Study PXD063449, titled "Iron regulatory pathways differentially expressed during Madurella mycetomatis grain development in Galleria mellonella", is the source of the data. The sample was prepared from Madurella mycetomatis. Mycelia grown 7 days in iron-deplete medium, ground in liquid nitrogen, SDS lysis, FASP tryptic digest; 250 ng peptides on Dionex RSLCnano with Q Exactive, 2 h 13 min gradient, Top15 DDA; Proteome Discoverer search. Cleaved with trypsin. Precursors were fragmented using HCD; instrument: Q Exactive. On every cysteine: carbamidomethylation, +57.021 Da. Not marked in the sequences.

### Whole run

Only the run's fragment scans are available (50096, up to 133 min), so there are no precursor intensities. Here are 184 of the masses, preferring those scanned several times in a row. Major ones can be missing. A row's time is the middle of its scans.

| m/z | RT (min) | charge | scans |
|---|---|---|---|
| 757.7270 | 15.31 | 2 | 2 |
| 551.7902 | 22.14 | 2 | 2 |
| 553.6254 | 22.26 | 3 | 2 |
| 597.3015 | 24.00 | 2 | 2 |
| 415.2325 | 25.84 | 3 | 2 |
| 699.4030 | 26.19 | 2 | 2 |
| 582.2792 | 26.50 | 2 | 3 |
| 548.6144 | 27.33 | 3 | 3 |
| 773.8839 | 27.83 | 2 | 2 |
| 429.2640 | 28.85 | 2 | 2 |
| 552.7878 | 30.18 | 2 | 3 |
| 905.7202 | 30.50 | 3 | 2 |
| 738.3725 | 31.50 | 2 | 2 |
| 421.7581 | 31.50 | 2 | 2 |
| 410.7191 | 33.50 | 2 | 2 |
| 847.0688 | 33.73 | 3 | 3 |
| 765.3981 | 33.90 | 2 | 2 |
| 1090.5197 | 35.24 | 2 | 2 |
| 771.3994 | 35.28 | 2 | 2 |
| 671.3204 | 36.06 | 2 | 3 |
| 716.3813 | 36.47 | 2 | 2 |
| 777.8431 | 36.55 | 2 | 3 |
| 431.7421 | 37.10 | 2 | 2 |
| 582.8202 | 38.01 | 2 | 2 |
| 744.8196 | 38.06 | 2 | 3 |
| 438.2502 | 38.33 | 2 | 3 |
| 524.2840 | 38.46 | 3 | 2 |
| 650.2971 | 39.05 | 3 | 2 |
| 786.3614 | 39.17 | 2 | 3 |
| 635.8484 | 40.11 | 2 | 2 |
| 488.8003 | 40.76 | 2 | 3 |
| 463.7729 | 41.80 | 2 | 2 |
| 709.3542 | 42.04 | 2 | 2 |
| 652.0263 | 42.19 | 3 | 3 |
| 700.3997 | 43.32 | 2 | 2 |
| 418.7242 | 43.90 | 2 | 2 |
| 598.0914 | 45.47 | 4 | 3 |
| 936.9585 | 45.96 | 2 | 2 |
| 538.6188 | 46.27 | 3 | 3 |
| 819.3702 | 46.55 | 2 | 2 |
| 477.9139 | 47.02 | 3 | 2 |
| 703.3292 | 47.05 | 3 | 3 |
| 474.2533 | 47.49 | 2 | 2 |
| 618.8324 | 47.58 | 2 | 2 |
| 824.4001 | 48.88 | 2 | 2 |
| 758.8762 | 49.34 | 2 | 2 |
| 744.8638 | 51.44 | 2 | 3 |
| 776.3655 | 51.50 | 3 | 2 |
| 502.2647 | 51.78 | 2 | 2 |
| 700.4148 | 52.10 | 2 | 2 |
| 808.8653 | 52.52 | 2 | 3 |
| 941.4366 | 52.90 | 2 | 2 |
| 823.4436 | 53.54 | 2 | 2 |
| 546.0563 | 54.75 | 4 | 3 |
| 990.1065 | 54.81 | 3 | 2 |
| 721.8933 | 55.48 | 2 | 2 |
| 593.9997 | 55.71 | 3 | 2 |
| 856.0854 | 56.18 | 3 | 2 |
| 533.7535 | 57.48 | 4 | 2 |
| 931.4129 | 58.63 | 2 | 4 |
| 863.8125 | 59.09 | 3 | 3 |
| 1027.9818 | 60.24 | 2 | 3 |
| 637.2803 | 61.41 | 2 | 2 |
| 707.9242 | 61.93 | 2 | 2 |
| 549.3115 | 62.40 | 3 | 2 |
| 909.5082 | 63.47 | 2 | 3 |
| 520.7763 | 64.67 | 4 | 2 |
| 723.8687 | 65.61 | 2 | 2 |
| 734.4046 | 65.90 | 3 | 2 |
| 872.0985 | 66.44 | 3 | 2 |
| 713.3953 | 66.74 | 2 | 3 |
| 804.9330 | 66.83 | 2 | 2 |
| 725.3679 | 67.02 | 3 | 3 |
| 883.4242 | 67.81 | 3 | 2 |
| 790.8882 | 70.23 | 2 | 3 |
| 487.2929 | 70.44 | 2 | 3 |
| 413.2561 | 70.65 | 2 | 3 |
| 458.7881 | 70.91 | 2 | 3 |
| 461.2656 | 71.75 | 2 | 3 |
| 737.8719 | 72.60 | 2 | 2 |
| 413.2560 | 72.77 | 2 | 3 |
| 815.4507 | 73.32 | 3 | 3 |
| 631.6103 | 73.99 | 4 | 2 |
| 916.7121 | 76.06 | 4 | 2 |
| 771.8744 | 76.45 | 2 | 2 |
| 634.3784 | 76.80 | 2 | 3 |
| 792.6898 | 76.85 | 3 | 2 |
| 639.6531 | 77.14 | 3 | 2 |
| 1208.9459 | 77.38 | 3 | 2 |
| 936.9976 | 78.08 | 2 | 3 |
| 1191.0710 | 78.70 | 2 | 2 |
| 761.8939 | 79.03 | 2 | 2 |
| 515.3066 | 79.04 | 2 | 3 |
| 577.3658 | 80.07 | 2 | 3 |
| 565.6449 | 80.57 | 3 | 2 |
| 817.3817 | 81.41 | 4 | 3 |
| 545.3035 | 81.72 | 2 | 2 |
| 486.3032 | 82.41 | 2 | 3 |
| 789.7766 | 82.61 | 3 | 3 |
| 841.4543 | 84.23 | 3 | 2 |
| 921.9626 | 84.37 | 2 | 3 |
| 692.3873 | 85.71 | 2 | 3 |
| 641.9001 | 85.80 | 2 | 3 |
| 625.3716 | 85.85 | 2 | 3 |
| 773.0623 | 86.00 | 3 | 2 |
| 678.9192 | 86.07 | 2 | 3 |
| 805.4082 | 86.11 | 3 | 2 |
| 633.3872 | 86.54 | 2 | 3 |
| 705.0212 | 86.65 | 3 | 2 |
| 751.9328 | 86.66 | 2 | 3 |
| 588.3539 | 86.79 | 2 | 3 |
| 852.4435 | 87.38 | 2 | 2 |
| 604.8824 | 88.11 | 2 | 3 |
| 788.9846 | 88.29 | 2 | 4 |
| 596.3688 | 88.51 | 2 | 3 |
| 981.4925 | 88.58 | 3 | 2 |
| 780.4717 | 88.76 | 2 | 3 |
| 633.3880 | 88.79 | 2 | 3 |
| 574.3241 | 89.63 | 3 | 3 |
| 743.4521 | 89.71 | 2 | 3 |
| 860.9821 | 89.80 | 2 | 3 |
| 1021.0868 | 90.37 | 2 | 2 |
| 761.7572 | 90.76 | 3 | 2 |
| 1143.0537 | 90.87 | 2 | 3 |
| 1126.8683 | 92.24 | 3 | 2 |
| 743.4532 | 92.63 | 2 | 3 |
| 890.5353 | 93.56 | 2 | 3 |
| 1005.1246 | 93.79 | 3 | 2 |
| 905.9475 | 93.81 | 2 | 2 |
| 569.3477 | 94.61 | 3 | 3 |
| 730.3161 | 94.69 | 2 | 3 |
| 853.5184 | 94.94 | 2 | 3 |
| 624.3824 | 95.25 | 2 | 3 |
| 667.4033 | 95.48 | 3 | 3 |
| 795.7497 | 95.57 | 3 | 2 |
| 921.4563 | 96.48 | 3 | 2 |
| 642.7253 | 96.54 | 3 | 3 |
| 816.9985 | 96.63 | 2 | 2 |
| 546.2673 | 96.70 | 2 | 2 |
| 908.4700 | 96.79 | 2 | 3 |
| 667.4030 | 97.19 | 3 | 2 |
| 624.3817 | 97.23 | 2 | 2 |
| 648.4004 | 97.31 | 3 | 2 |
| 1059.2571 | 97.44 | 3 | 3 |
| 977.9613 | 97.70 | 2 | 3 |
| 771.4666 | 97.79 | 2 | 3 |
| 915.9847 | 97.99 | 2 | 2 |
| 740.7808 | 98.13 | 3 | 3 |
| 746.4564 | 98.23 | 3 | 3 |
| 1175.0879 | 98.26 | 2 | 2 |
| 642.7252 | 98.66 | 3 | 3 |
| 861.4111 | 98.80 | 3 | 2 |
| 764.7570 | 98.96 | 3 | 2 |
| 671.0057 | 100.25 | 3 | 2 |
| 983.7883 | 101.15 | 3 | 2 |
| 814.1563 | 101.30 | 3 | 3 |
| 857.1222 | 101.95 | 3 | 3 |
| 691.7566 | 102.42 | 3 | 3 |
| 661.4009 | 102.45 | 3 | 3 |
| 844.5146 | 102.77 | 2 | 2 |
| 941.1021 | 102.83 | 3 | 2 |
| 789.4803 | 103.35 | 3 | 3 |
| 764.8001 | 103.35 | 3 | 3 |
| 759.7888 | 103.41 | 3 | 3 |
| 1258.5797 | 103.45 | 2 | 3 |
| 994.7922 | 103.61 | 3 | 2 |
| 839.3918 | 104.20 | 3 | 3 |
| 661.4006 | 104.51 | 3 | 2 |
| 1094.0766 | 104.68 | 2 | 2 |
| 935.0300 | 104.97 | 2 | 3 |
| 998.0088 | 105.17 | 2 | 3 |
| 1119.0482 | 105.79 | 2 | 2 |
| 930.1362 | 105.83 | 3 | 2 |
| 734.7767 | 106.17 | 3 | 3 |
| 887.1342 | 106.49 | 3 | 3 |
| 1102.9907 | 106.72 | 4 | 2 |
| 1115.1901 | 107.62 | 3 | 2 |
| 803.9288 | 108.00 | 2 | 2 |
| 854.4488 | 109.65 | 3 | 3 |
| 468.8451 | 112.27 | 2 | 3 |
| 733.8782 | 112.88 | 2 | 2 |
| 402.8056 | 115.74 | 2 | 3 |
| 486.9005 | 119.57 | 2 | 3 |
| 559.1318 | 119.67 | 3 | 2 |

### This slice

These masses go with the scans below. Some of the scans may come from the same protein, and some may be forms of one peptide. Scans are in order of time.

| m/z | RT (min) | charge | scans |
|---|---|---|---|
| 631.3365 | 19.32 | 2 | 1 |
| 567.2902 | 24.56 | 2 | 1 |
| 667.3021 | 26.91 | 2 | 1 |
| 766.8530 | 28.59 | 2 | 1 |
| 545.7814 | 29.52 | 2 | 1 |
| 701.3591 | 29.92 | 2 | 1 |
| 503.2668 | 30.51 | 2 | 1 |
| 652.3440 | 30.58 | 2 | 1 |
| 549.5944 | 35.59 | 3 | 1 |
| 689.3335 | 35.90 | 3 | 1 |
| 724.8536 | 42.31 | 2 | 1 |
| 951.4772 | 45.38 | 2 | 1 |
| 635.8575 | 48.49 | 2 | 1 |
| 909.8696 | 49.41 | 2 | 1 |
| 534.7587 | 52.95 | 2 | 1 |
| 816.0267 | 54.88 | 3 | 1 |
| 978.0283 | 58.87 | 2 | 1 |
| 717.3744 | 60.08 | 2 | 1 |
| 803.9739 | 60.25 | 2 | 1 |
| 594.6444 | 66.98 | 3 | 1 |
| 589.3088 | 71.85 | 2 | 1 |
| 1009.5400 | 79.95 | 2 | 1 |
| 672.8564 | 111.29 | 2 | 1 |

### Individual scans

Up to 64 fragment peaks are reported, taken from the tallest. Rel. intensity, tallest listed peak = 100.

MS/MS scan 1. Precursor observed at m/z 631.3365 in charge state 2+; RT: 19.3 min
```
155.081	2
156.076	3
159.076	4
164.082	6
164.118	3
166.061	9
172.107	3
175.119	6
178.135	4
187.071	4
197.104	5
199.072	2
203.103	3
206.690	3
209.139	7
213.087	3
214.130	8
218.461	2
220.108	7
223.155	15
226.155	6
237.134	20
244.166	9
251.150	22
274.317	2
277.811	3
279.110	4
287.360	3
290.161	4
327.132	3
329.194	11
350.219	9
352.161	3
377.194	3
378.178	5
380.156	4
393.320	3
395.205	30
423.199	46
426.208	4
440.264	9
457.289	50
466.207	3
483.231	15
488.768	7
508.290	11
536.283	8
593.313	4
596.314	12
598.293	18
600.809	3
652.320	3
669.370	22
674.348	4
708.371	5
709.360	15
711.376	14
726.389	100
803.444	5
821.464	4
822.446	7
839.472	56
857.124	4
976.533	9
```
Fragment assignments:
- int(GP), 155.081
- a2, 159.076
- b2, 187.071
- int(VH-CO), 209.139
- int(PD), 213.087
- int(GR), 214.130
- int(HL-CO), 223.155
- y2-H2O, 226.155
- int(VH), 237.134
- y2, 244.166
- int(HL), 251.150
- int(GPDG), 327.132
- int(VHL), 350.219
- int(DVH), 352.161
- a4, 395.205
- b4, 423.199
- int(PDGR), 426.208
- y4-NH3, 440.264
- y4, 457.289
- y9 2+, 488.768
- a5, 508.290
- b5, 536.283
- y6, 669.370
- y7-NH3, 709.360
- y7, 726.389
- y8-H2O, 821.464
- y8-NH3, 822.446
- y8, 839.472
- y9, 976.533
Candidates, best first:
* ADVHLGPDGRPK, very high
Source protein: Single-strand telomeric DNA-binding protein GBP2 (MMYC01_204957, A0A175W484)

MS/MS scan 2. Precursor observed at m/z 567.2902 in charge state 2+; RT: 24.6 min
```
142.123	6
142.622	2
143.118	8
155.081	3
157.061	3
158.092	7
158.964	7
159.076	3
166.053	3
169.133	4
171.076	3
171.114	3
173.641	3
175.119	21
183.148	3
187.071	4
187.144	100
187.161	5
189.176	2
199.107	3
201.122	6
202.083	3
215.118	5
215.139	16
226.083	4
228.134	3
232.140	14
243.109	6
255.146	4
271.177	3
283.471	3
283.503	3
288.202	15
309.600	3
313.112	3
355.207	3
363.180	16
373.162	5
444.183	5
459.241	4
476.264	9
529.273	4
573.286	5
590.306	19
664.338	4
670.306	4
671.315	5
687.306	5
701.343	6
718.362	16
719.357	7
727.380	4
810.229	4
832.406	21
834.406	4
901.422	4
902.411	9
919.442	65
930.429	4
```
Fragment assignments:
- y1-NH3, 158.092
- y1, 175.119
- a2, 187.144
- int(LS), 201.122
- int(SN), 202.083
- b2, 215.139
- int(NL), 228.134
- y2, 232.140
- int(NQ), 243.109
- y3, 363.180
- int(SNQN), 444.183
- y4-NH3, 459.241
- y4, 476.264
- y5-NH3, 573.286
- y5, 590.306
- y6-NH3, 701.343
- y6, 718.362
- y7, 832.406
- y8-H2O, 901.422
- y8-NH3, 902.411
- y8, 919.442
Candidates, best first:
* TLSNQNLMGR, very high
Source protein: Single-strand telomeric DNA-binding protein GBP2 (MMYC01_204957, A0A175W484)

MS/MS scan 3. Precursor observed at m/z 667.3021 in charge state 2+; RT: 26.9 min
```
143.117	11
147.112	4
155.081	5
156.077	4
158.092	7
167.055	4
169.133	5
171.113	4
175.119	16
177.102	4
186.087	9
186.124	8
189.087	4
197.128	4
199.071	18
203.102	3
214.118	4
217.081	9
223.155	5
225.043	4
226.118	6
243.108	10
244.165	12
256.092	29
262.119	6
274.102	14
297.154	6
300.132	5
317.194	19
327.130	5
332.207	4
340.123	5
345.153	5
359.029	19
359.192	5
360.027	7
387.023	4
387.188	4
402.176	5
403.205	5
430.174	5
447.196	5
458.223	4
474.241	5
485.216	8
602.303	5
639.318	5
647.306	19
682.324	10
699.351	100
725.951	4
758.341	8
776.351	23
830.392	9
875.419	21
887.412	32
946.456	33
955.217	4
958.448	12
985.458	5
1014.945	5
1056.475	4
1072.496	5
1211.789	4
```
Fragment assignments:
- y1-NH3, 158.092
- y1, 175.119
- int(AGG), 186.087
- int(PGA), 226.118
- int(NAG), 243.108
- b3, 262.119
- int(PGAA), 297.154
- y5, 403.205
- b5-NH3, 430.174
- b5, 447.196
- y6, 474.241
- y8, 602.303
- y9-NH3, 682.324
- y9, 699.351
- y10, 830.392
- y11, 887.412
- y12, 958.448
- y13, 1072.496
Candidates, best first:
* GGFNAGMPGAAGGGGR, high
Source protein: Single-strand telomeric DNA-binding protein GBP2 (MMYC01_204957, A0A175W484)

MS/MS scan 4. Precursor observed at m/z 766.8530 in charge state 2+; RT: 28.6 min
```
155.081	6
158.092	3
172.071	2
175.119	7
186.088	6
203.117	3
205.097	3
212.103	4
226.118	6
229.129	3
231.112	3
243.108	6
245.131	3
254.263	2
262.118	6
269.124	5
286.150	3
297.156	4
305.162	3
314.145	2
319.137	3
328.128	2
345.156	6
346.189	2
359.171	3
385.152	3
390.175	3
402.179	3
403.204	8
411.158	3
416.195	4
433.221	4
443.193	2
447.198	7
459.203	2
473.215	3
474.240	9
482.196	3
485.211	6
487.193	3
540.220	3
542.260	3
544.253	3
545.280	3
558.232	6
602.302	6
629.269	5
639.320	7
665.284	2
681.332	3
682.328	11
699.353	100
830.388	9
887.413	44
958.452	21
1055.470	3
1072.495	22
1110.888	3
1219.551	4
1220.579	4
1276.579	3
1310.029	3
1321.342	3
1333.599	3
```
Relative to scan 3, the neutral mass is about 199.10 Da heavier. Shared peaks include that scan's y5, y6, y8, y9, y10, y11, y12 and y13.
Fragment assignments:
- int(PG), 155.081
- y1-NH3, 158.092
- int(GGG), 172.071
- y1, 175.119
- int(NA), 186.088
- int(GF), 205.097
- int(PGA), 226.118
- int(NAG), 243.108
- int(FN), 262.118
- a5, 286.150
- int(PGAA), 297.156
- b5, 314.145
- int(GFN), 319.137
- int(GFNA), 390.175
- y5, 403.204
- y6, 474.240
- y7, 545.280
- b7-NH3, 558.232
- y8, 602.302
- b8-NH3, 629.269
- y9-NH3, 682.328
- y9, 699.353
- y10, 830.388
- y11, 887.413
- y12, 958.452
- y13-NH3, 1055.470
- y13, 1072.495
- y14, 1219.551
- y15, 1276.579
- y16, 1333.599
Candidates, best first:
* GAAGGFNAGMPGAAGGGGR, very high
Source protein: Single-strand telomeric DNA-binding protein GBP2 (MMYC01_204957, A0A175W484)

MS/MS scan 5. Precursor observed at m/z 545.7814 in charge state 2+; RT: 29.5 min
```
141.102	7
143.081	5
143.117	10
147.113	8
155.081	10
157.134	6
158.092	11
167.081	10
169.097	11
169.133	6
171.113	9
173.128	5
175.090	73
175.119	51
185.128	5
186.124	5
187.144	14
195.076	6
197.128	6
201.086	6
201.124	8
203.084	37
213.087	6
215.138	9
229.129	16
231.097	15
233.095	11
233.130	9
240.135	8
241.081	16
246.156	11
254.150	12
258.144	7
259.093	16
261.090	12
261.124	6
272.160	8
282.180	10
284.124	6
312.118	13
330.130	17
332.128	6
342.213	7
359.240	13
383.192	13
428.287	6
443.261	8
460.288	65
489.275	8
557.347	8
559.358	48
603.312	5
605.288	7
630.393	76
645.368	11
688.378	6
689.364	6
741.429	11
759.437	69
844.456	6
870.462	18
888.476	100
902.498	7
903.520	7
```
Fragment assignments:
- int(AV-CO), 143.117
- int(LA-CO), 157.134
- y1-NH3, 158.092
- int(AV), 171.113
- int(VT-CO), 173.128
- a2, 175.090
- y1, 175.119
- int(LA), 185.128
- int(TL-CO), 187.144
- int(TL-H2O), 197.128
- int(EA), 201.086
- int(VT), 201.124
- b2, 203.084
- int(TL), 215.138
- y2-NH3, 229.129
- int(EE-CO), 231.097
- int(ME-CO), 233.095
- int(EE-H2O), 241.081
- y2, 246.156
- int(AVT-H2O), 254.150
- int(EE), 259.093
- int(ME), 261.090
- int(AVT), 272.160
- int(EEA-H2O), 312.118
- int(EEA), 330.130
- b3, 332.128
- y3-NH3, 342.213
- y3, 359.240
- y4-NH3, 443.261
- y4, 460.288
- y5, 559.358
- y6, 630.393
- y7-H2O, 741.429
- y7, 759.437
- y8-H2O, 870.462
- y8, 888.476
Candidates, best first:
* AMEEAVTLAR, very high
Source protein: Asparagine-rich protein (MMYC01_201460, A0A175WCJ5)

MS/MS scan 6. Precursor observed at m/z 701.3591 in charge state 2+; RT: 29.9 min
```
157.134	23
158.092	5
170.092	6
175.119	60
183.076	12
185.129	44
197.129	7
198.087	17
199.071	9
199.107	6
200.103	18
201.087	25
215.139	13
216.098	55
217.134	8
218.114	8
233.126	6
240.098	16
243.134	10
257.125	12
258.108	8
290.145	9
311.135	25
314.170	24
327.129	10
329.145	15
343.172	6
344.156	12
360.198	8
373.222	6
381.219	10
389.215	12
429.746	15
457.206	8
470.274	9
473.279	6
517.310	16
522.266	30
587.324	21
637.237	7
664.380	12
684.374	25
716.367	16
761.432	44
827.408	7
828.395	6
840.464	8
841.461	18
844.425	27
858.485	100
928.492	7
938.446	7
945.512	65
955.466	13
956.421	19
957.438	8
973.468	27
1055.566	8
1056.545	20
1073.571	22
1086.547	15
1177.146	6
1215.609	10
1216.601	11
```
Fragment assignments:
- y1-NH3, 158.092
- y1, 175.119
- b2-H2O, 183.076
- int(SQ-H2O), 198.087
- b2, 201.087
- int(SQ), 216.098
- int(QQ), 257.125
- y2, 290.145
- b3-H2O, 311.135
- b3, 329.145
- int(SQQ), 344.156
- int(PFK), 373.222
- y6 2+, 381.219
- y3, 389.215
- y7 2+, 429.746
- b4, 457.206
- int(PPFK), 470.274
- y4, 517.310
- y5, 664.380
- int(PPFKVD), 684.374
- y6, 761.432
- y7-NH3, 841.461
- y7, 858.485
- y8-NH3, 928.492
- y8, 945.512
- y9-H2O, 1055.566
- y9-NH3, 1056.545
- y9, 1073.571
Candidates, best first:
* [Acetyl]-ASQQSPPFKVDR, very high
Source protein: Asparagine-rich protein (MMYC01_201460, A0A175WCJ5)

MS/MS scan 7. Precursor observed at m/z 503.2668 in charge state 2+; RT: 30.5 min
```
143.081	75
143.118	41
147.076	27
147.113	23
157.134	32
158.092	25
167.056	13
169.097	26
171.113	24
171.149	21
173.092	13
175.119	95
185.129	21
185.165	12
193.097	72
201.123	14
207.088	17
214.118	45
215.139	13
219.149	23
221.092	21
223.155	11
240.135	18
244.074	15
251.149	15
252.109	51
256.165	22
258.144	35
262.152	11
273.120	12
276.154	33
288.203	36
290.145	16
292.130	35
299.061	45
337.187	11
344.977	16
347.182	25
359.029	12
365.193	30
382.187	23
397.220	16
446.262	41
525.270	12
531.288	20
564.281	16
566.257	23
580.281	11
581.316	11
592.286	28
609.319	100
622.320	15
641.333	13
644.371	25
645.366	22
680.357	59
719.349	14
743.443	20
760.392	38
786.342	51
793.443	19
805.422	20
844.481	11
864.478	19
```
Fragment assignments:
- y1, 147.076
- b2, 252.109
- b3-H2O, 347.182
- b3, 365.193
- y3, 397.220
- a5, 581.316
- b5-NH3, 592.286
- b5, 609.319
- y5, 641.333
Candidates, best first:
* HNLPFHLQ, moderate
Source protein: Asparagine-rich protein (MMYC01_201460, A0A175WCJ5), if the peptide is right

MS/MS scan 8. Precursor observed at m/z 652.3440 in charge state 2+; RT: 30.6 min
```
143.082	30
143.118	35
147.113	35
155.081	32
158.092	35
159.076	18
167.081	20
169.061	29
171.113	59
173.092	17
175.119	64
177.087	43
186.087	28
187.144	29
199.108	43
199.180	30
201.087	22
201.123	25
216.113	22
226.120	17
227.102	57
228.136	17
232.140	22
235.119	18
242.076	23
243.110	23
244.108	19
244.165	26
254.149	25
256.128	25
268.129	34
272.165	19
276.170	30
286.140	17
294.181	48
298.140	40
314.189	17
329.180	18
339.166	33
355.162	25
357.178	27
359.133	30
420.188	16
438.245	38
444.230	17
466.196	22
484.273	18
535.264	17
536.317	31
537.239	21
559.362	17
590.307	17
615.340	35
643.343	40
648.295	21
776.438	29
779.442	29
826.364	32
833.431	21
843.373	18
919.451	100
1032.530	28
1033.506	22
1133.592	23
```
Relative to scan 2, this peptide measures about 170.11 Da heavier. Shared peaks include that scan's y1, y2, y5 and y8.
Fragment assignments:
- a2, 143.118
- y1-NH3, 158.092
- b2, 171.113
- y1, 175.119
- y2, 232.140
- a3, 244.165
- b3-H2O, 254.149
- b3, 272.165
- y5, 590.307
- precursor-H2O 2+, 643.343
- y8, 919.451
- y9, 1032.530
- y10, 1133.592
Candidates, best first:
* VATLSNQNLMGR, very high
Source protein: Single-strand telomeric DNA-binding protein GBP2 (MMYC01_204957, A0A175W484)

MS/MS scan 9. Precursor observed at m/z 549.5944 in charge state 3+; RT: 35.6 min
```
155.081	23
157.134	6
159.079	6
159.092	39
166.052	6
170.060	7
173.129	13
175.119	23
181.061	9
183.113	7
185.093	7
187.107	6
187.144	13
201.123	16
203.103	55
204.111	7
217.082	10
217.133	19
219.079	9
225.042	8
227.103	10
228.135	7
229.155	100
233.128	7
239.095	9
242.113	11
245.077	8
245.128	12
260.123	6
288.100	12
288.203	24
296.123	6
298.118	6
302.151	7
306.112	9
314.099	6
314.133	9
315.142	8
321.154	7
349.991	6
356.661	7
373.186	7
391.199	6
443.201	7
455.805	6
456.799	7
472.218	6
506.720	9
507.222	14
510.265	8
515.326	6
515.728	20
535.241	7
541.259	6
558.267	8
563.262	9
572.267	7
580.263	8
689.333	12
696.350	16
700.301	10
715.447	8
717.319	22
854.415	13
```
Fragment assignments:
- imm W, 159.092
- y2-H2O, 185.093
- y2, 203.103
- y3-H2O, 242.113
- y3, 260.123
- int(PES-H2O), 296.123
- b2-NH3, 298.118
- int(PFG), 302.151
- int(PES), 314.133
- b2, 315.142
- b3, 443.201
- b7 2+, 472.218
- b8-H2O 2+, 506.720
- b8-NH3 2+, 507.222
- b8 2+, 515.728
- b9-H2O 2+, 563.262
- b9 2+, 572.267
- b4, 580.263
- b5-NH3, 700.301
- b5, 717.319
Candidates, best first:
* WQQHHPESLPFGPS, very high
Source protein: Asparagine-rich protein (MMYC01_201460, A0A175WCJ5)

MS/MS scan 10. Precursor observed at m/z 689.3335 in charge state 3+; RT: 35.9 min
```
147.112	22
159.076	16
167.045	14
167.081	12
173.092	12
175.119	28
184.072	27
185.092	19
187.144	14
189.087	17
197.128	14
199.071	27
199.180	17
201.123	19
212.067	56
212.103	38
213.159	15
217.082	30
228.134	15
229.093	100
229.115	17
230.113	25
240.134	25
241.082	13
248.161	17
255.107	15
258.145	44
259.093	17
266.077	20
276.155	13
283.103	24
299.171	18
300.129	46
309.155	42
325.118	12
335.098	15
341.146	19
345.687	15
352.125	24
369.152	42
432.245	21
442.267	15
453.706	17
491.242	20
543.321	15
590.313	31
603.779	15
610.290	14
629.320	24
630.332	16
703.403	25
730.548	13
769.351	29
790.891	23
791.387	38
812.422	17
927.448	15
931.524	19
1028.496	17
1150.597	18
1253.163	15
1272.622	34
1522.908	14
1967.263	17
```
Fragment assignments:
- y1, 147.112
- b2-NH3, 212.067
- int(TAG-H2O), 212.103
- int(AGV), 228.134
- b2, 229.093
- int(TAG), 230.113
- y2-H2O, 258.145
- y2, 276.155
- b3-NH3, 283.103
- b3, 300.129
- int(PPN), 309.155
- b4-H2O, 369.152
- y4, 432.245
- y15 2+, 790.891
- y15 2+ 13C, 791.387
- y8, 812.422
- y9, 927.448
- y10, 1028.496
- y12, 1272.622
Candidates, best first:
* NNASVPPNPFTDHATAGVEK, very high
Source protein: Single-strand telomeric DNA-binding protein GBP2 (MMYC01_204957, A0A175W484)

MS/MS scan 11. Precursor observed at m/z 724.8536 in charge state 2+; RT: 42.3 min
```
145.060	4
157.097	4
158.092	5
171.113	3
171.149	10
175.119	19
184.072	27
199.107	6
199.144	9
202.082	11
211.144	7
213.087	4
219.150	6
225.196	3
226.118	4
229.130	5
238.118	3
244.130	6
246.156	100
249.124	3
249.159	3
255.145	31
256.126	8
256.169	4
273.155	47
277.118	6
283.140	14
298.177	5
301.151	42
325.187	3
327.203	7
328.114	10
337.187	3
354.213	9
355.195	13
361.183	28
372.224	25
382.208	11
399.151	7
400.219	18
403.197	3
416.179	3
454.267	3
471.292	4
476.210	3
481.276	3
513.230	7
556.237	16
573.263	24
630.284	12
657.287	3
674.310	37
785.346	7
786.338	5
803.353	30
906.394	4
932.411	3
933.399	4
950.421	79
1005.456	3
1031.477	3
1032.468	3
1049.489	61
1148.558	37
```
Fragment assignments:
- b2, 145.060
- int(GV), 157.097
- y1-NH3, 158.092
- int(TP-CO), 171.113
- int(VV-CO), 171.149
- y1, 175.119
- b3-H2O, 184.072
- int(TP), 199.107
- int(VV), 199.144
- b3, 202.082
- int(PD), 213.087
- int(SGV-H2O), 226.118
- y2-NH3, 229.130
- int(SGV), 244.130
- y2, 246.156
- int(FE-CO), 249.124
- a4, 273.155
- int(FE), 277.118
- b4-H2O, 283.140
- b4, 301.151
- int(PDD), 328.114
- y3, 361.183
- a5, 372.224
- b5-H2O, 382.208
- int(PDDA), 399.151
- b5, 400.219
- y4, 476.210
- b6-H2O, 481.276
- y5-NH3, 556.237
- y5, 573.263
- y6-NH3, 657.287
- y6, 674.310
- y7-H2O, 785.346
- y7, 803.353
- y8-H2O, 932.411
- y8-NH3, 933.399
- y8, 950.421
- y9-H2O, 1031.477
- y9-NH3, 1032.468
- y9, 1049.489
- y10, 1148.558
Candidates, best first:
* GSGVVVFETPDDAR, very high
Source protein: Single-strand telomeric DNA-binding protein GBP2 (MMYC01_204957, A0A175W484)

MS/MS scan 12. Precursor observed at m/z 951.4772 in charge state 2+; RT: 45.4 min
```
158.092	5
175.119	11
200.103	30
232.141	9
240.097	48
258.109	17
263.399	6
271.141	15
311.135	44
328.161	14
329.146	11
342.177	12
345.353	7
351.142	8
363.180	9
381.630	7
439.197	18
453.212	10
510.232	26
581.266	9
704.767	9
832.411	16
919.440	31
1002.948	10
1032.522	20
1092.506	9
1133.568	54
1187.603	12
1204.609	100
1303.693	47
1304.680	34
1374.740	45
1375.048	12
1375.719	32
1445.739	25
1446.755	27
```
Relative to scan 8, this peptide measures about 598.27 Da heavier. Shared peaks include that scan's y1, y2, y8, y9 and y10.
Fragment assignments:
- y1-NH3, 158.092
- y1, 175.119
- int(QA), 200.103
- y2, 232.141
- b2-H2O, 240.097
- b2, 258.109
- int(AQA), 271.141
- b3-H2O, 311.135
- int(QAQ), 328.161
- b3, 329.146
- int(AQAA), 342.177
- y3, 363.180
- b4-H2O, 439.197
- b5-H2O, 510.232
- b6-H2O, 581.266
- y7, 832.411
- y8, 919.440
- y9, 1032.522
- y10, 1133.568
- y11, 1204.609
- y12, 1303.693
- y14, 1445.739
Candidates, best first:
* EQAQAAVATLSNQNLMGR, very high
Source protein: Single-strand telomeric DNA-binding protein GBP2 (MMYC01_204957, A0A175W484)

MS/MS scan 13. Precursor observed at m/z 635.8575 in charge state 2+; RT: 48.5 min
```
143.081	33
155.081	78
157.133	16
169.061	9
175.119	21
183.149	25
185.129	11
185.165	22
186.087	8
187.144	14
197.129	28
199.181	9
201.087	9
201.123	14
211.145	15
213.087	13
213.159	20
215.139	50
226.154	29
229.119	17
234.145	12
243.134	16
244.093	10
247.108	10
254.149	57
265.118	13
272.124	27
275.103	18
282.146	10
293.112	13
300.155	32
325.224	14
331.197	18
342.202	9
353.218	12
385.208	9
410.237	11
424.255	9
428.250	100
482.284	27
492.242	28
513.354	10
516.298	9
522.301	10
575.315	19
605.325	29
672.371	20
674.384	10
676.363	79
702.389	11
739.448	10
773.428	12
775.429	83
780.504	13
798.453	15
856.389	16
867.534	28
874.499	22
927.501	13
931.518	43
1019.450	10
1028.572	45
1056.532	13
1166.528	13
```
Fragment assignments:
- b2, 143.081
- y2, 234.145
- b3, 272.124
- y3, 331.197
- b4, 385.208
- y4-H2O, 410.237
- y4, 428.250
- y5, 575.315
- y6, 672.371
Candidates, best first:
* AAEILTPFPPSK, very high
Source protein: Asparagine-rich protein (MMYC01_201460, A0A175WCJ5)
Probably co-isolated: ELPGVVALSERT, charge 2, m/z 635.85; its peaks: b2 243.134, y4 492.242, y5 605.325, y6 676.363, y7 775.429, y8 874.499, y9 931.518, y10 1028.572

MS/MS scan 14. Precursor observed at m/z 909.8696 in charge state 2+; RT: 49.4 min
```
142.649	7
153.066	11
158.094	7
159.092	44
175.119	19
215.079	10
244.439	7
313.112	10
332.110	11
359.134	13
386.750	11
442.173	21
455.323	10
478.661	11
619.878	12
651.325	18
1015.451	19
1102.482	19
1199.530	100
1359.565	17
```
Fragment assignments:
- y1-NH3, 158.094
- imm W, 159.092
- y1, 175.119
- b3, 359.134
- b4-H2O, 442.173
- y5, 651.325
- y8, 1015.451
- y9, 1102.482
- y10, 1199.530
- y11, 1359.565
Candidates, best first:
* GDWTCPSCGFSNFQR, very high
Source protein: Asparagine-rich protein (MMYC01_201460, A0A175WCJ5)

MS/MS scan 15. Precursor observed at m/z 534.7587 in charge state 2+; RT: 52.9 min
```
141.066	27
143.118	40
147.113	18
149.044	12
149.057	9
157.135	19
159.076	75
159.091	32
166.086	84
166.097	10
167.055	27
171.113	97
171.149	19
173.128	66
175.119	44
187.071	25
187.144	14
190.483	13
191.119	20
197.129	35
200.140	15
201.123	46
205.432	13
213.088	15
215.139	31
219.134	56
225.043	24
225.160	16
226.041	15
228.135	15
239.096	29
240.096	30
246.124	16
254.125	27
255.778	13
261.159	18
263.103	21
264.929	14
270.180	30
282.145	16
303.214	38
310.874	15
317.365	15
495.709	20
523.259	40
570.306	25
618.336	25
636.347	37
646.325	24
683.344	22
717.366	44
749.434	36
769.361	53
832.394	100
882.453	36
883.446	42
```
Fragment assignments:
- a2, 159.076
- y1, 166.086
- b2, 187.071
- b3-H2O, 282.145
- b5, 570.306
- b6, 717.366
- y6, 769.361
- b7, 832.394
- y7, 882.453
Candidates, best first:
* DAINRFDAF, very high
Source protein: Asparagine-rich protein (MMYC01_201460, A0A175WCJ5)

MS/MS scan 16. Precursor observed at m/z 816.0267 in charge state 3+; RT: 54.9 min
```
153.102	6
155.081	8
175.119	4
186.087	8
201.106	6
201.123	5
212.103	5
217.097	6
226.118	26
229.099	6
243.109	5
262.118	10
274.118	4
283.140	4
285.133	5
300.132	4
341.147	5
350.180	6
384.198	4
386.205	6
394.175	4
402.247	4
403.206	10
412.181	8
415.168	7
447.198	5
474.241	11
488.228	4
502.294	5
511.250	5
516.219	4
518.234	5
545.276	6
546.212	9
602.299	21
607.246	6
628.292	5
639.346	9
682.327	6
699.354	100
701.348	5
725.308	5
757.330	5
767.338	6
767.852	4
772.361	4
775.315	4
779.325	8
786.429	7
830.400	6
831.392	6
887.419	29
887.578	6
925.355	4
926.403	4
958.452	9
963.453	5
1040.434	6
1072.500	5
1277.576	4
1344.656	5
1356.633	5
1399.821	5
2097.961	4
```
Fragment assignments:
- int(PG), 155.081
- y1, 175.119
- int(NA), 186.087
- int(MP-CO), 201.106
- int(PGA), 226.118
- int(MP), 229.099
- int(NAG), 243.109
- b3, 262.118
- y9 2+, 350.180
- y5, 403.206
- b6-H2O, 415.168
- y6, 474.241
- y7, 545.276
- b7-H2O, 546.212
- y8, 602.299
- y9-NH3, 682.327
- y9, 699.354
- y10, 830.400
- y11, 887.419
- y12, 958.452
- b13, 1040.434
- y13, 1072.500
Candidates, best first:
* GGFGGGMGGAYGAAGGFNAGMPGAAGGGGR at M+2, high
Source protein: Single-strand telomeric DNA-binding protein GBP2 (MMYC01_204957, A0A175W484)

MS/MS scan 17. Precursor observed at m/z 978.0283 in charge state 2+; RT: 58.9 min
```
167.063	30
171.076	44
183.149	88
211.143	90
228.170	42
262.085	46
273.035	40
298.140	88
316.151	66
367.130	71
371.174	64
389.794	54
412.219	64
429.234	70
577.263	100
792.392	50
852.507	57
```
Fragment assignments:
- int(PI-CO), 183.149
- int(PI), 211.143
- int(VK), 228.170
- int(CT), 262.085
- b3-H2O, 298.140
- b3, 316.151
- y3, 367.130
- int(PLC), 371.174
- int(PVNT), 412.219
- b4, 429.234
- y5, 577.263
- b8, 852.507
Candidates, best first:
* ESVLVKPVNTPITPLCTS, high
Source protein: Asparagine-rich protein (MMYC01_201460, A0A175WCJ5)

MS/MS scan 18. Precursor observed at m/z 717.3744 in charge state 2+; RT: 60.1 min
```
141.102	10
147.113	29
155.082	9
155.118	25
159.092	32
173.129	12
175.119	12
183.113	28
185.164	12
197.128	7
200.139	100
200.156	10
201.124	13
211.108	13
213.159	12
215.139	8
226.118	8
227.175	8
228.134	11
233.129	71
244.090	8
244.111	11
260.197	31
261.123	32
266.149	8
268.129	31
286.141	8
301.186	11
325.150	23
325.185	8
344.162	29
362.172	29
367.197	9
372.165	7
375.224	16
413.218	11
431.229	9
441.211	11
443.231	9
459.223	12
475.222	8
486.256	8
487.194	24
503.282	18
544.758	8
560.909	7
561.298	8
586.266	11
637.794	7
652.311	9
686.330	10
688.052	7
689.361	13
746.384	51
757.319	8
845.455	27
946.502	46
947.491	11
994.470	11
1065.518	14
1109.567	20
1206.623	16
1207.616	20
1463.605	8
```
Fragment assignments:
- y1, 147.113
- imm W, 159.092
- a2, 200.139
- b2-NH3, 211.108
- b2, 228.134
- y2, 260.197
- b3, 325.185
- int(PYT-H2O), 344.162
- int(PYT), 362.172
- int(GWQ), 372.165
- y3, 375.224
- y4-NH3, 486.256
- int(GWQD), 487.194
- y4, 503.282
- y5, 689.361
- y6, 746.384
- y7, 845.455
- y8, 946.502
- y9, 1109.567
- y10, 1206.623
- y10 13C, 1207.616
Candidates, best first:
* NLPYTVGWQDLK, very high
Source protein: Single-strand telomeric DNA-binding protein GBP2 (MMYC01_204957, A0A175W484)

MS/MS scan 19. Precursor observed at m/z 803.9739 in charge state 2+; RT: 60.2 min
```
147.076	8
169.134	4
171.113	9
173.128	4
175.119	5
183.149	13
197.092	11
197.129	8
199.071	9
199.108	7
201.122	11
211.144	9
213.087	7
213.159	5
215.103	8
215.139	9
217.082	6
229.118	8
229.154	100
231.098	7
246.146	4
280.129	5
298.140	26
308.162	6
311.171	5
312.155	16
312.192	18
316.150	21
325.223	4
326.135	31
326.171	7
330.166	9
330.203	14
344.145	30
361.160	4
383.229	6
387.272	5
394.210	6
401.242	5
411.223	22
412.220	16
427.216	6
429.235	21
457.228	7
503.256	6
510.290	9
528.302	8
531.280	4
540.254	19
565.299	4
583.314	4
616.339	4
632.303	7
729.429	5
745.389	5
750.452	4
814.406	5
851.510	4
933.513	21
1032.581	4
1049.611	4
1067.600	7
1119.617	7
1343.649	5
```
Relative to scan 17, this peptide measures about 348.11 Da lighter. The peaks in common include scan 17's b3 and b4. Moved by the same mass: that scan's y5 to 229.154 (y2 here).
Fragment assignments:
- b2-H2O, 199.071
- y2-H2O, 211.144
- b2, 217.082
- y2, 229.154
- b3-H2O, 298.140
- int(PVN), 311.171
- y3-H2O, 312.192
- b3, 316.150
- int(VKP), 325.223
- y3, 330.203
- a4, 401.242
- b4-H2O, 411.223
- int(PVNT), 412.220
- b4, 429.235
- b5-H2O, 510.290
- b5, 528.302
- b10, 1067.600
Candidates, best first:
* ESVLVKPVNTPITPL, very high
Source protein: Asparagine-rich protein (MMYC01_201460, A0A175WCJ5)

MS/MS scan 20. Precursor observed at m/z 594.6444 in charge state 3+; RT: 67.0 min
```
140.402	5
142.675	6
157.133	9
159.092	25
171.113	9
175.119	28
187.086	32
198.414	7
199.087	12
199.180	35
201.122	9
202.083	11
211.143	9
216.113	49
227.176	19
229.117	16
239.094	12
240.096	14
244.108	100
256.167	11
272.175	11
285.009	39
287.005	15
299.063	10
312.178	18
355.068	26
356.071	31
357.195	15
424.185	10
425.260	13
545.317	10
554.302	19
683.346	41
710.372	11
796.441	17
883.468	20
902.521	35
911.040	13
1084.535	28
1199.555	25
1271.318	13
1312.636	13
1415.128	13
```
Fragment assignments:
- imm W, 159.092
- y1, 175.119
- int(IL-CO), 199.180
- int(SL), 201.122
- int(SN), 202.083
- a2, 216.113
- int(IL), 227.176
- int(LD), 229.117
- b2, 244.108
- y2, 312.178
- b3, 357.195
- y3, 425.260
- y4, 554.302
- y5, 683.346
- y6, 796.441
- y7, 883.468
- y9, 1084.535
- y10, 1199.555
- y11, 1312.636
Candidates, best first:
* GWILLDSNSLEELHR, very high
Source protein: Asparagine-rich protein (MMYC01_201460, A0A175WCJ5)

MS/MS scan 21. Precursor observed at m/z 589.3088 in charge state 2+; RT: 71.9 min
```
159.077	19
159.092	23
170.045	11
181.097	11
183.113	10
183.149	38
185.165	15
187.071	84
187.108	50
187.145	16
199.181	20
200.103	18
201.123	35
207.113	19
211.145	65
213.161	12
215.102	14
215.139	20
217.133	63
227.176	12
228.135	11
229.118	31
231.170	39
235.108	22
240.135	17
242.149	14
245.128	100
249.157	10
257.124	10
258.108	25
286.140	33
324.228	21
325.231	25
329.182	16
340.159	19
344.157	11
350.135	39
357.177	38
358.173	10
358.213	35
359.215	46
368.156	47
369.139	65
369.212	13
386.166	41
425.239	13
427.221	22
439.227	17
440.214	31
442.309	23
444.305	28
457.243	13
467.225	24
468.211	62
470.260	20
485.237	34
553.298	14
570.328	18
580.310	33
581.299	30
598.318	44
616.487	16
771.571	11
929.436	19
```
Fragment assignments:
- b2, 200.103
- y2-H2O, 213.161
- y2, 231.170
- b3, 257.124
- int(AGE), 258.108
- int(GEV), 286.140
- int(YAD), 350.135
- int(AGEV), 357.177
- a4, 358.173
- b4-H2O, 368.156
- b4-NH3, 369.139
- b4, 386.166
- a5, 457.243
- b5-H2O, 467.225
- b5-NH3, 468.211
- b5, 485.237
- b6, 598.318
- b9-H2O, 929.436
Candidates, best first:
* QAGEVLYADVL, very high
Source protein: Single-strand telomeric DNA-binding protein GBP2 (MMYC01_204957, A0A175W484)

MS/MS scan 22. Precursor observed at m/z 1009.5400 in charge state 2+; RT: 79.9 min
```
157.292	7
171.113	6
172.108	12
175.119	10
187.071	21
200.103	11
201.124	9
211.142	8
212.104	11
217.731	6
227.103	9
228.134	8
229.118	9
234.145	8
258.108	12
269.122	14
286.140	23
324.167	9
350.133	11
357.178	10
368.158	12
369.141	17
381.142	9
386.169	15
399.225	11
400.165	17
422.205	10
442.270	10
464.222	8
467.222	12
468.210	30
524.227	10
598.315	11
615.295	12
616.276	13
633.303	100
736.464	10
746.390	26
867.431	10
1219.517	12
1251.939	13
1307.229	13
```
Against scan 21, the neutral mass is about 840.46 Da heavier. The peaks in common include scan 21's b2, b4 and b6.
Fragment assignments:
- a2, 172.108
- int(GE), 187.071
- b2, 200.103
- int(EV-CO), 201.124
- int(LP), 211.142
- int(PN), 212.104
- int(EV), 229.118
- y2, 234.145
- int(AGE), 258.108
- int(PNG), 269.122
- int(GEV), 286.140
- int(YAD), 350.133
- int(AGEV), 357.178
- b4-H2O, 368.158
- b4-NH3, 369.141
- b4, 386.169
- int(GEVL), 399.225
- int(PNGM), 400.165
- y4, 422.205
- b5-H2O, 467.222
- b5-NH3, 468.210
- b6, 598.315
- y6-H2O, 615.295
- y6-NH3, 616.276
- y6, 633.303
- y7, 746.390
Candidates, best first:
* QAGEVLYADVLLLPNGMSK, high
Source protein: Single-strand telomeric DNA-binding protein GBP2 (MMYC01_204957, A0A175W484)

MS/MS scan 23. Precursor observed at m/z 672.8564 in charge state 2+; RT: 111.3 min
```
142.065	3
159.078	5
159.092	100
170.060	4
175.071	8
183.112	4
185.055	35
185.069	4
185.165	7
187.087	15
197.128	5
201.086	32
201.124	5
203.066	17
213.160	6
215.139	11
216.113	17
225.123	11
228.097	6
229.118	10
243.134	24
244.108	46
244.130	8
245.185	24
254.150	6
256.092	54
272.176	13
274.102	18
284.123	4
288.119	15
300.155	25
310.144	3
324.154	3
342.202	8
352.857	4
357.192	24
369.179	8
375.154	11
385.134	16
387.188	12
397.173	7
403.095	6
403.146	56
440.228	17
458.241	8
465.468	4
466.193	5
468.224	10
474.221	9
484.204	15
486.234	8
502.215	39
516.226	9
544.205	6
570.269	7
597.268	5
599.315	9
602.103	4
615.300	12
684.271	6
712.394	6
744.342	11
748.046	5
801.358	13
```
Fragment assignments:
- int(SA), 159.078
- imm W, 159.092
- a2, 175.071
- b2-H2O, 185.055
- int(VI-CO), 185.165
- int(AE), 201.086
- int(EV-CO), 201.124
- b2, 203.066
- int(VI), 213.160
- int(IE-CO), 215.139
- int(GW-CO), 216.113
- int(IE-H2O), 225.123
- int(EV), 229.118
- int(IE), 243.134
- int(GW), 244.108
- y2, 245.185
- b3-H2O, 256.092
- b3, 274.102
- int(SAE), 288.119
- int(AEV), 300.155
- int(EVI), 342.202
- int(LGW), 357.192
- b4-H2O, 385.134
- int(SAEV), 387.188
- b4, 403.146
- a5, 474.221
- b5-H2O, 484.204
- int(ELGW), 486.234
- b5, 502.215
- b6, 615.300
- b7, 744.342
Candidates, best first:
* DSAEVIELGWIL, very high
Source protein: Asparagine-rich protein (MMYC01_201460, A0A175WCJ5)

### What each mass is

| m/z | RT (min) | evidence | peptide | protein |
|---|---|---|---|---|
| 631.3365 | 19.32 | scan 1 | ADVHLGPDGRPK | Single-strand telomeric DNA-binding protein GBP2 (A0A175W484) |
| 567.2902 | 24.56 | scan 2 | TLSNQNLMGR | Single-strand telomeric DNA-binding protein GBP2 (A0A175W484) |
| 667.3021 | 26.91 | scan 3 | GGFNAGMPGAAGGGGR | Single-strand telomeric DNA-binding protein GBP2 (A0A175W484) |
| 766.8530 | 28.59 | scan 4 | GAAGGFNAGMPGAAGGGGR | Single-strand telomeric DNA-binding protein GBP2 (A0A175W484) |
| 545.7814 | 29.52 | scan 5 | AMEEAVTLAR | Asparagine-rich protein (A0A175WCJ5) |
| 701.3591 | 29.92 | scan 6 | [Acetyl]-ASQQSPPFKVDR | Asparagine-rich protein (A0A175WCJ5) |
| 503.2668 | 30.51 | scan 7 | HNLPFHLQ (uncertain) | Asparagine-rich protein (A0A175WCJ5), if the peptide is right |
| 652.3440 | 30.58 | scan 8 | VATLSNQNLMGR | Single-strand telomeric DNA-binding protein GBP2 (A0A175W484) |
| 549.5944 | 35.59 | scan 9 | WQQHHPESLPFGPS | Asparagine-rich protein (A0A175WCJ5) |
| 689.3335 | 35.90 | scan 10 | NNASVPPNPFTDHATAGVEK | Single-strand telomeric DNA-binding protein GBP2 (A0A175W484) |
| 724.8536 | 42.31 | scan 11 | GSGVVVFETPDDAR | Single-strand telomeric DNA-binding protein GBP2 (A0A175W484) |
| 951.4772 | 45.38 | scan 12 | EQAQAAVATLSNQNLMGR | Single-strand telomeric DNA-binding protein GBP2 (A0A175W484) |
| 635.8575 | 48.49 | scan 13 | AAEILTPFPPSK | Asparagine-rich protein (A0A175WCJ5) |
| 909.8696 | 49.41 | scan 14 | GDWTCPSCGFSNFQR | Asparagine-rich protein (A0A175WCJ5) |
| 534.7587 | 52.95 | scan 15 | DAINRFDAF | Asparagine-rich protein (A0A175WCJ5) |
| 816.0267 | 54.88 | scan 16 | GGFGGGMGGAYGAAGGFNAGMPGAAGGGGR at M+2 | Single-strand telomeric DNA-binding protein GBP2 (A0A175W484) |
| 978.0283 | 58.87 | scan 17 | ESVLVKPVNTPITPLCTS | Asparagine-rich protein (A0A175WCJ5) |
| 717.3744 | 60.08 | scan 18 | NLPYTVGWQDLK | Single-strand telomeric DNA-binding protein GBP2 (A0A175W484) |
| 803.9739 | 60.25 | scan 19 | ESVLVKPVNTPITPL | Asparagine-rich protein (A0A175WCJ5) |
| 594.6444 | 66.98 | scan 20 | GWILLDSNSLEELHR | Asparagine-rich protein (A0A175WCJ5) |
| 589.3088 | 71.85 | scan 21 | QAGEVLYADVL | Single-strand telomeric DNA-binding protein GBP2 (A0A175W484) |
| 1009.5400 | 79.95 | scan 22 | QAGEVLYADVLLLPNGMSK | Single-strand telomeric DNA-binding protein GBP2 (A0A175W484) |
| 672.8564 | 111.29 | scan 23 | DSAEVIELGWIL | Asparagine-rich protein (A0A175WCJ5) |

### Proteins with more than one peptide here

- Scans 1, 2, 3, 4, 8, 10, 11, 12, 16, 18, 21 and 22: 12 peptides of Single-strand telomeric DNA-binding protein GBP2 (MMYC01_204957, A0A175W484). These scans cover residues 67-85, 98-115, 138-167, 173-184, 199-224 and 306-325 of its 427 residues.
- Scans 5, 6, 9, 13, 14, 15, 17, 19, 20 and 23: 10 peptides of Asparagine-rich protein (MMYC01_201460, A0A175WCJ5). These scans cover residues 2-13, 33-73, 90-98, 147-160, 199-208, 330-341 and 347-361 of its 606 residues. Scan 7 may belong here too.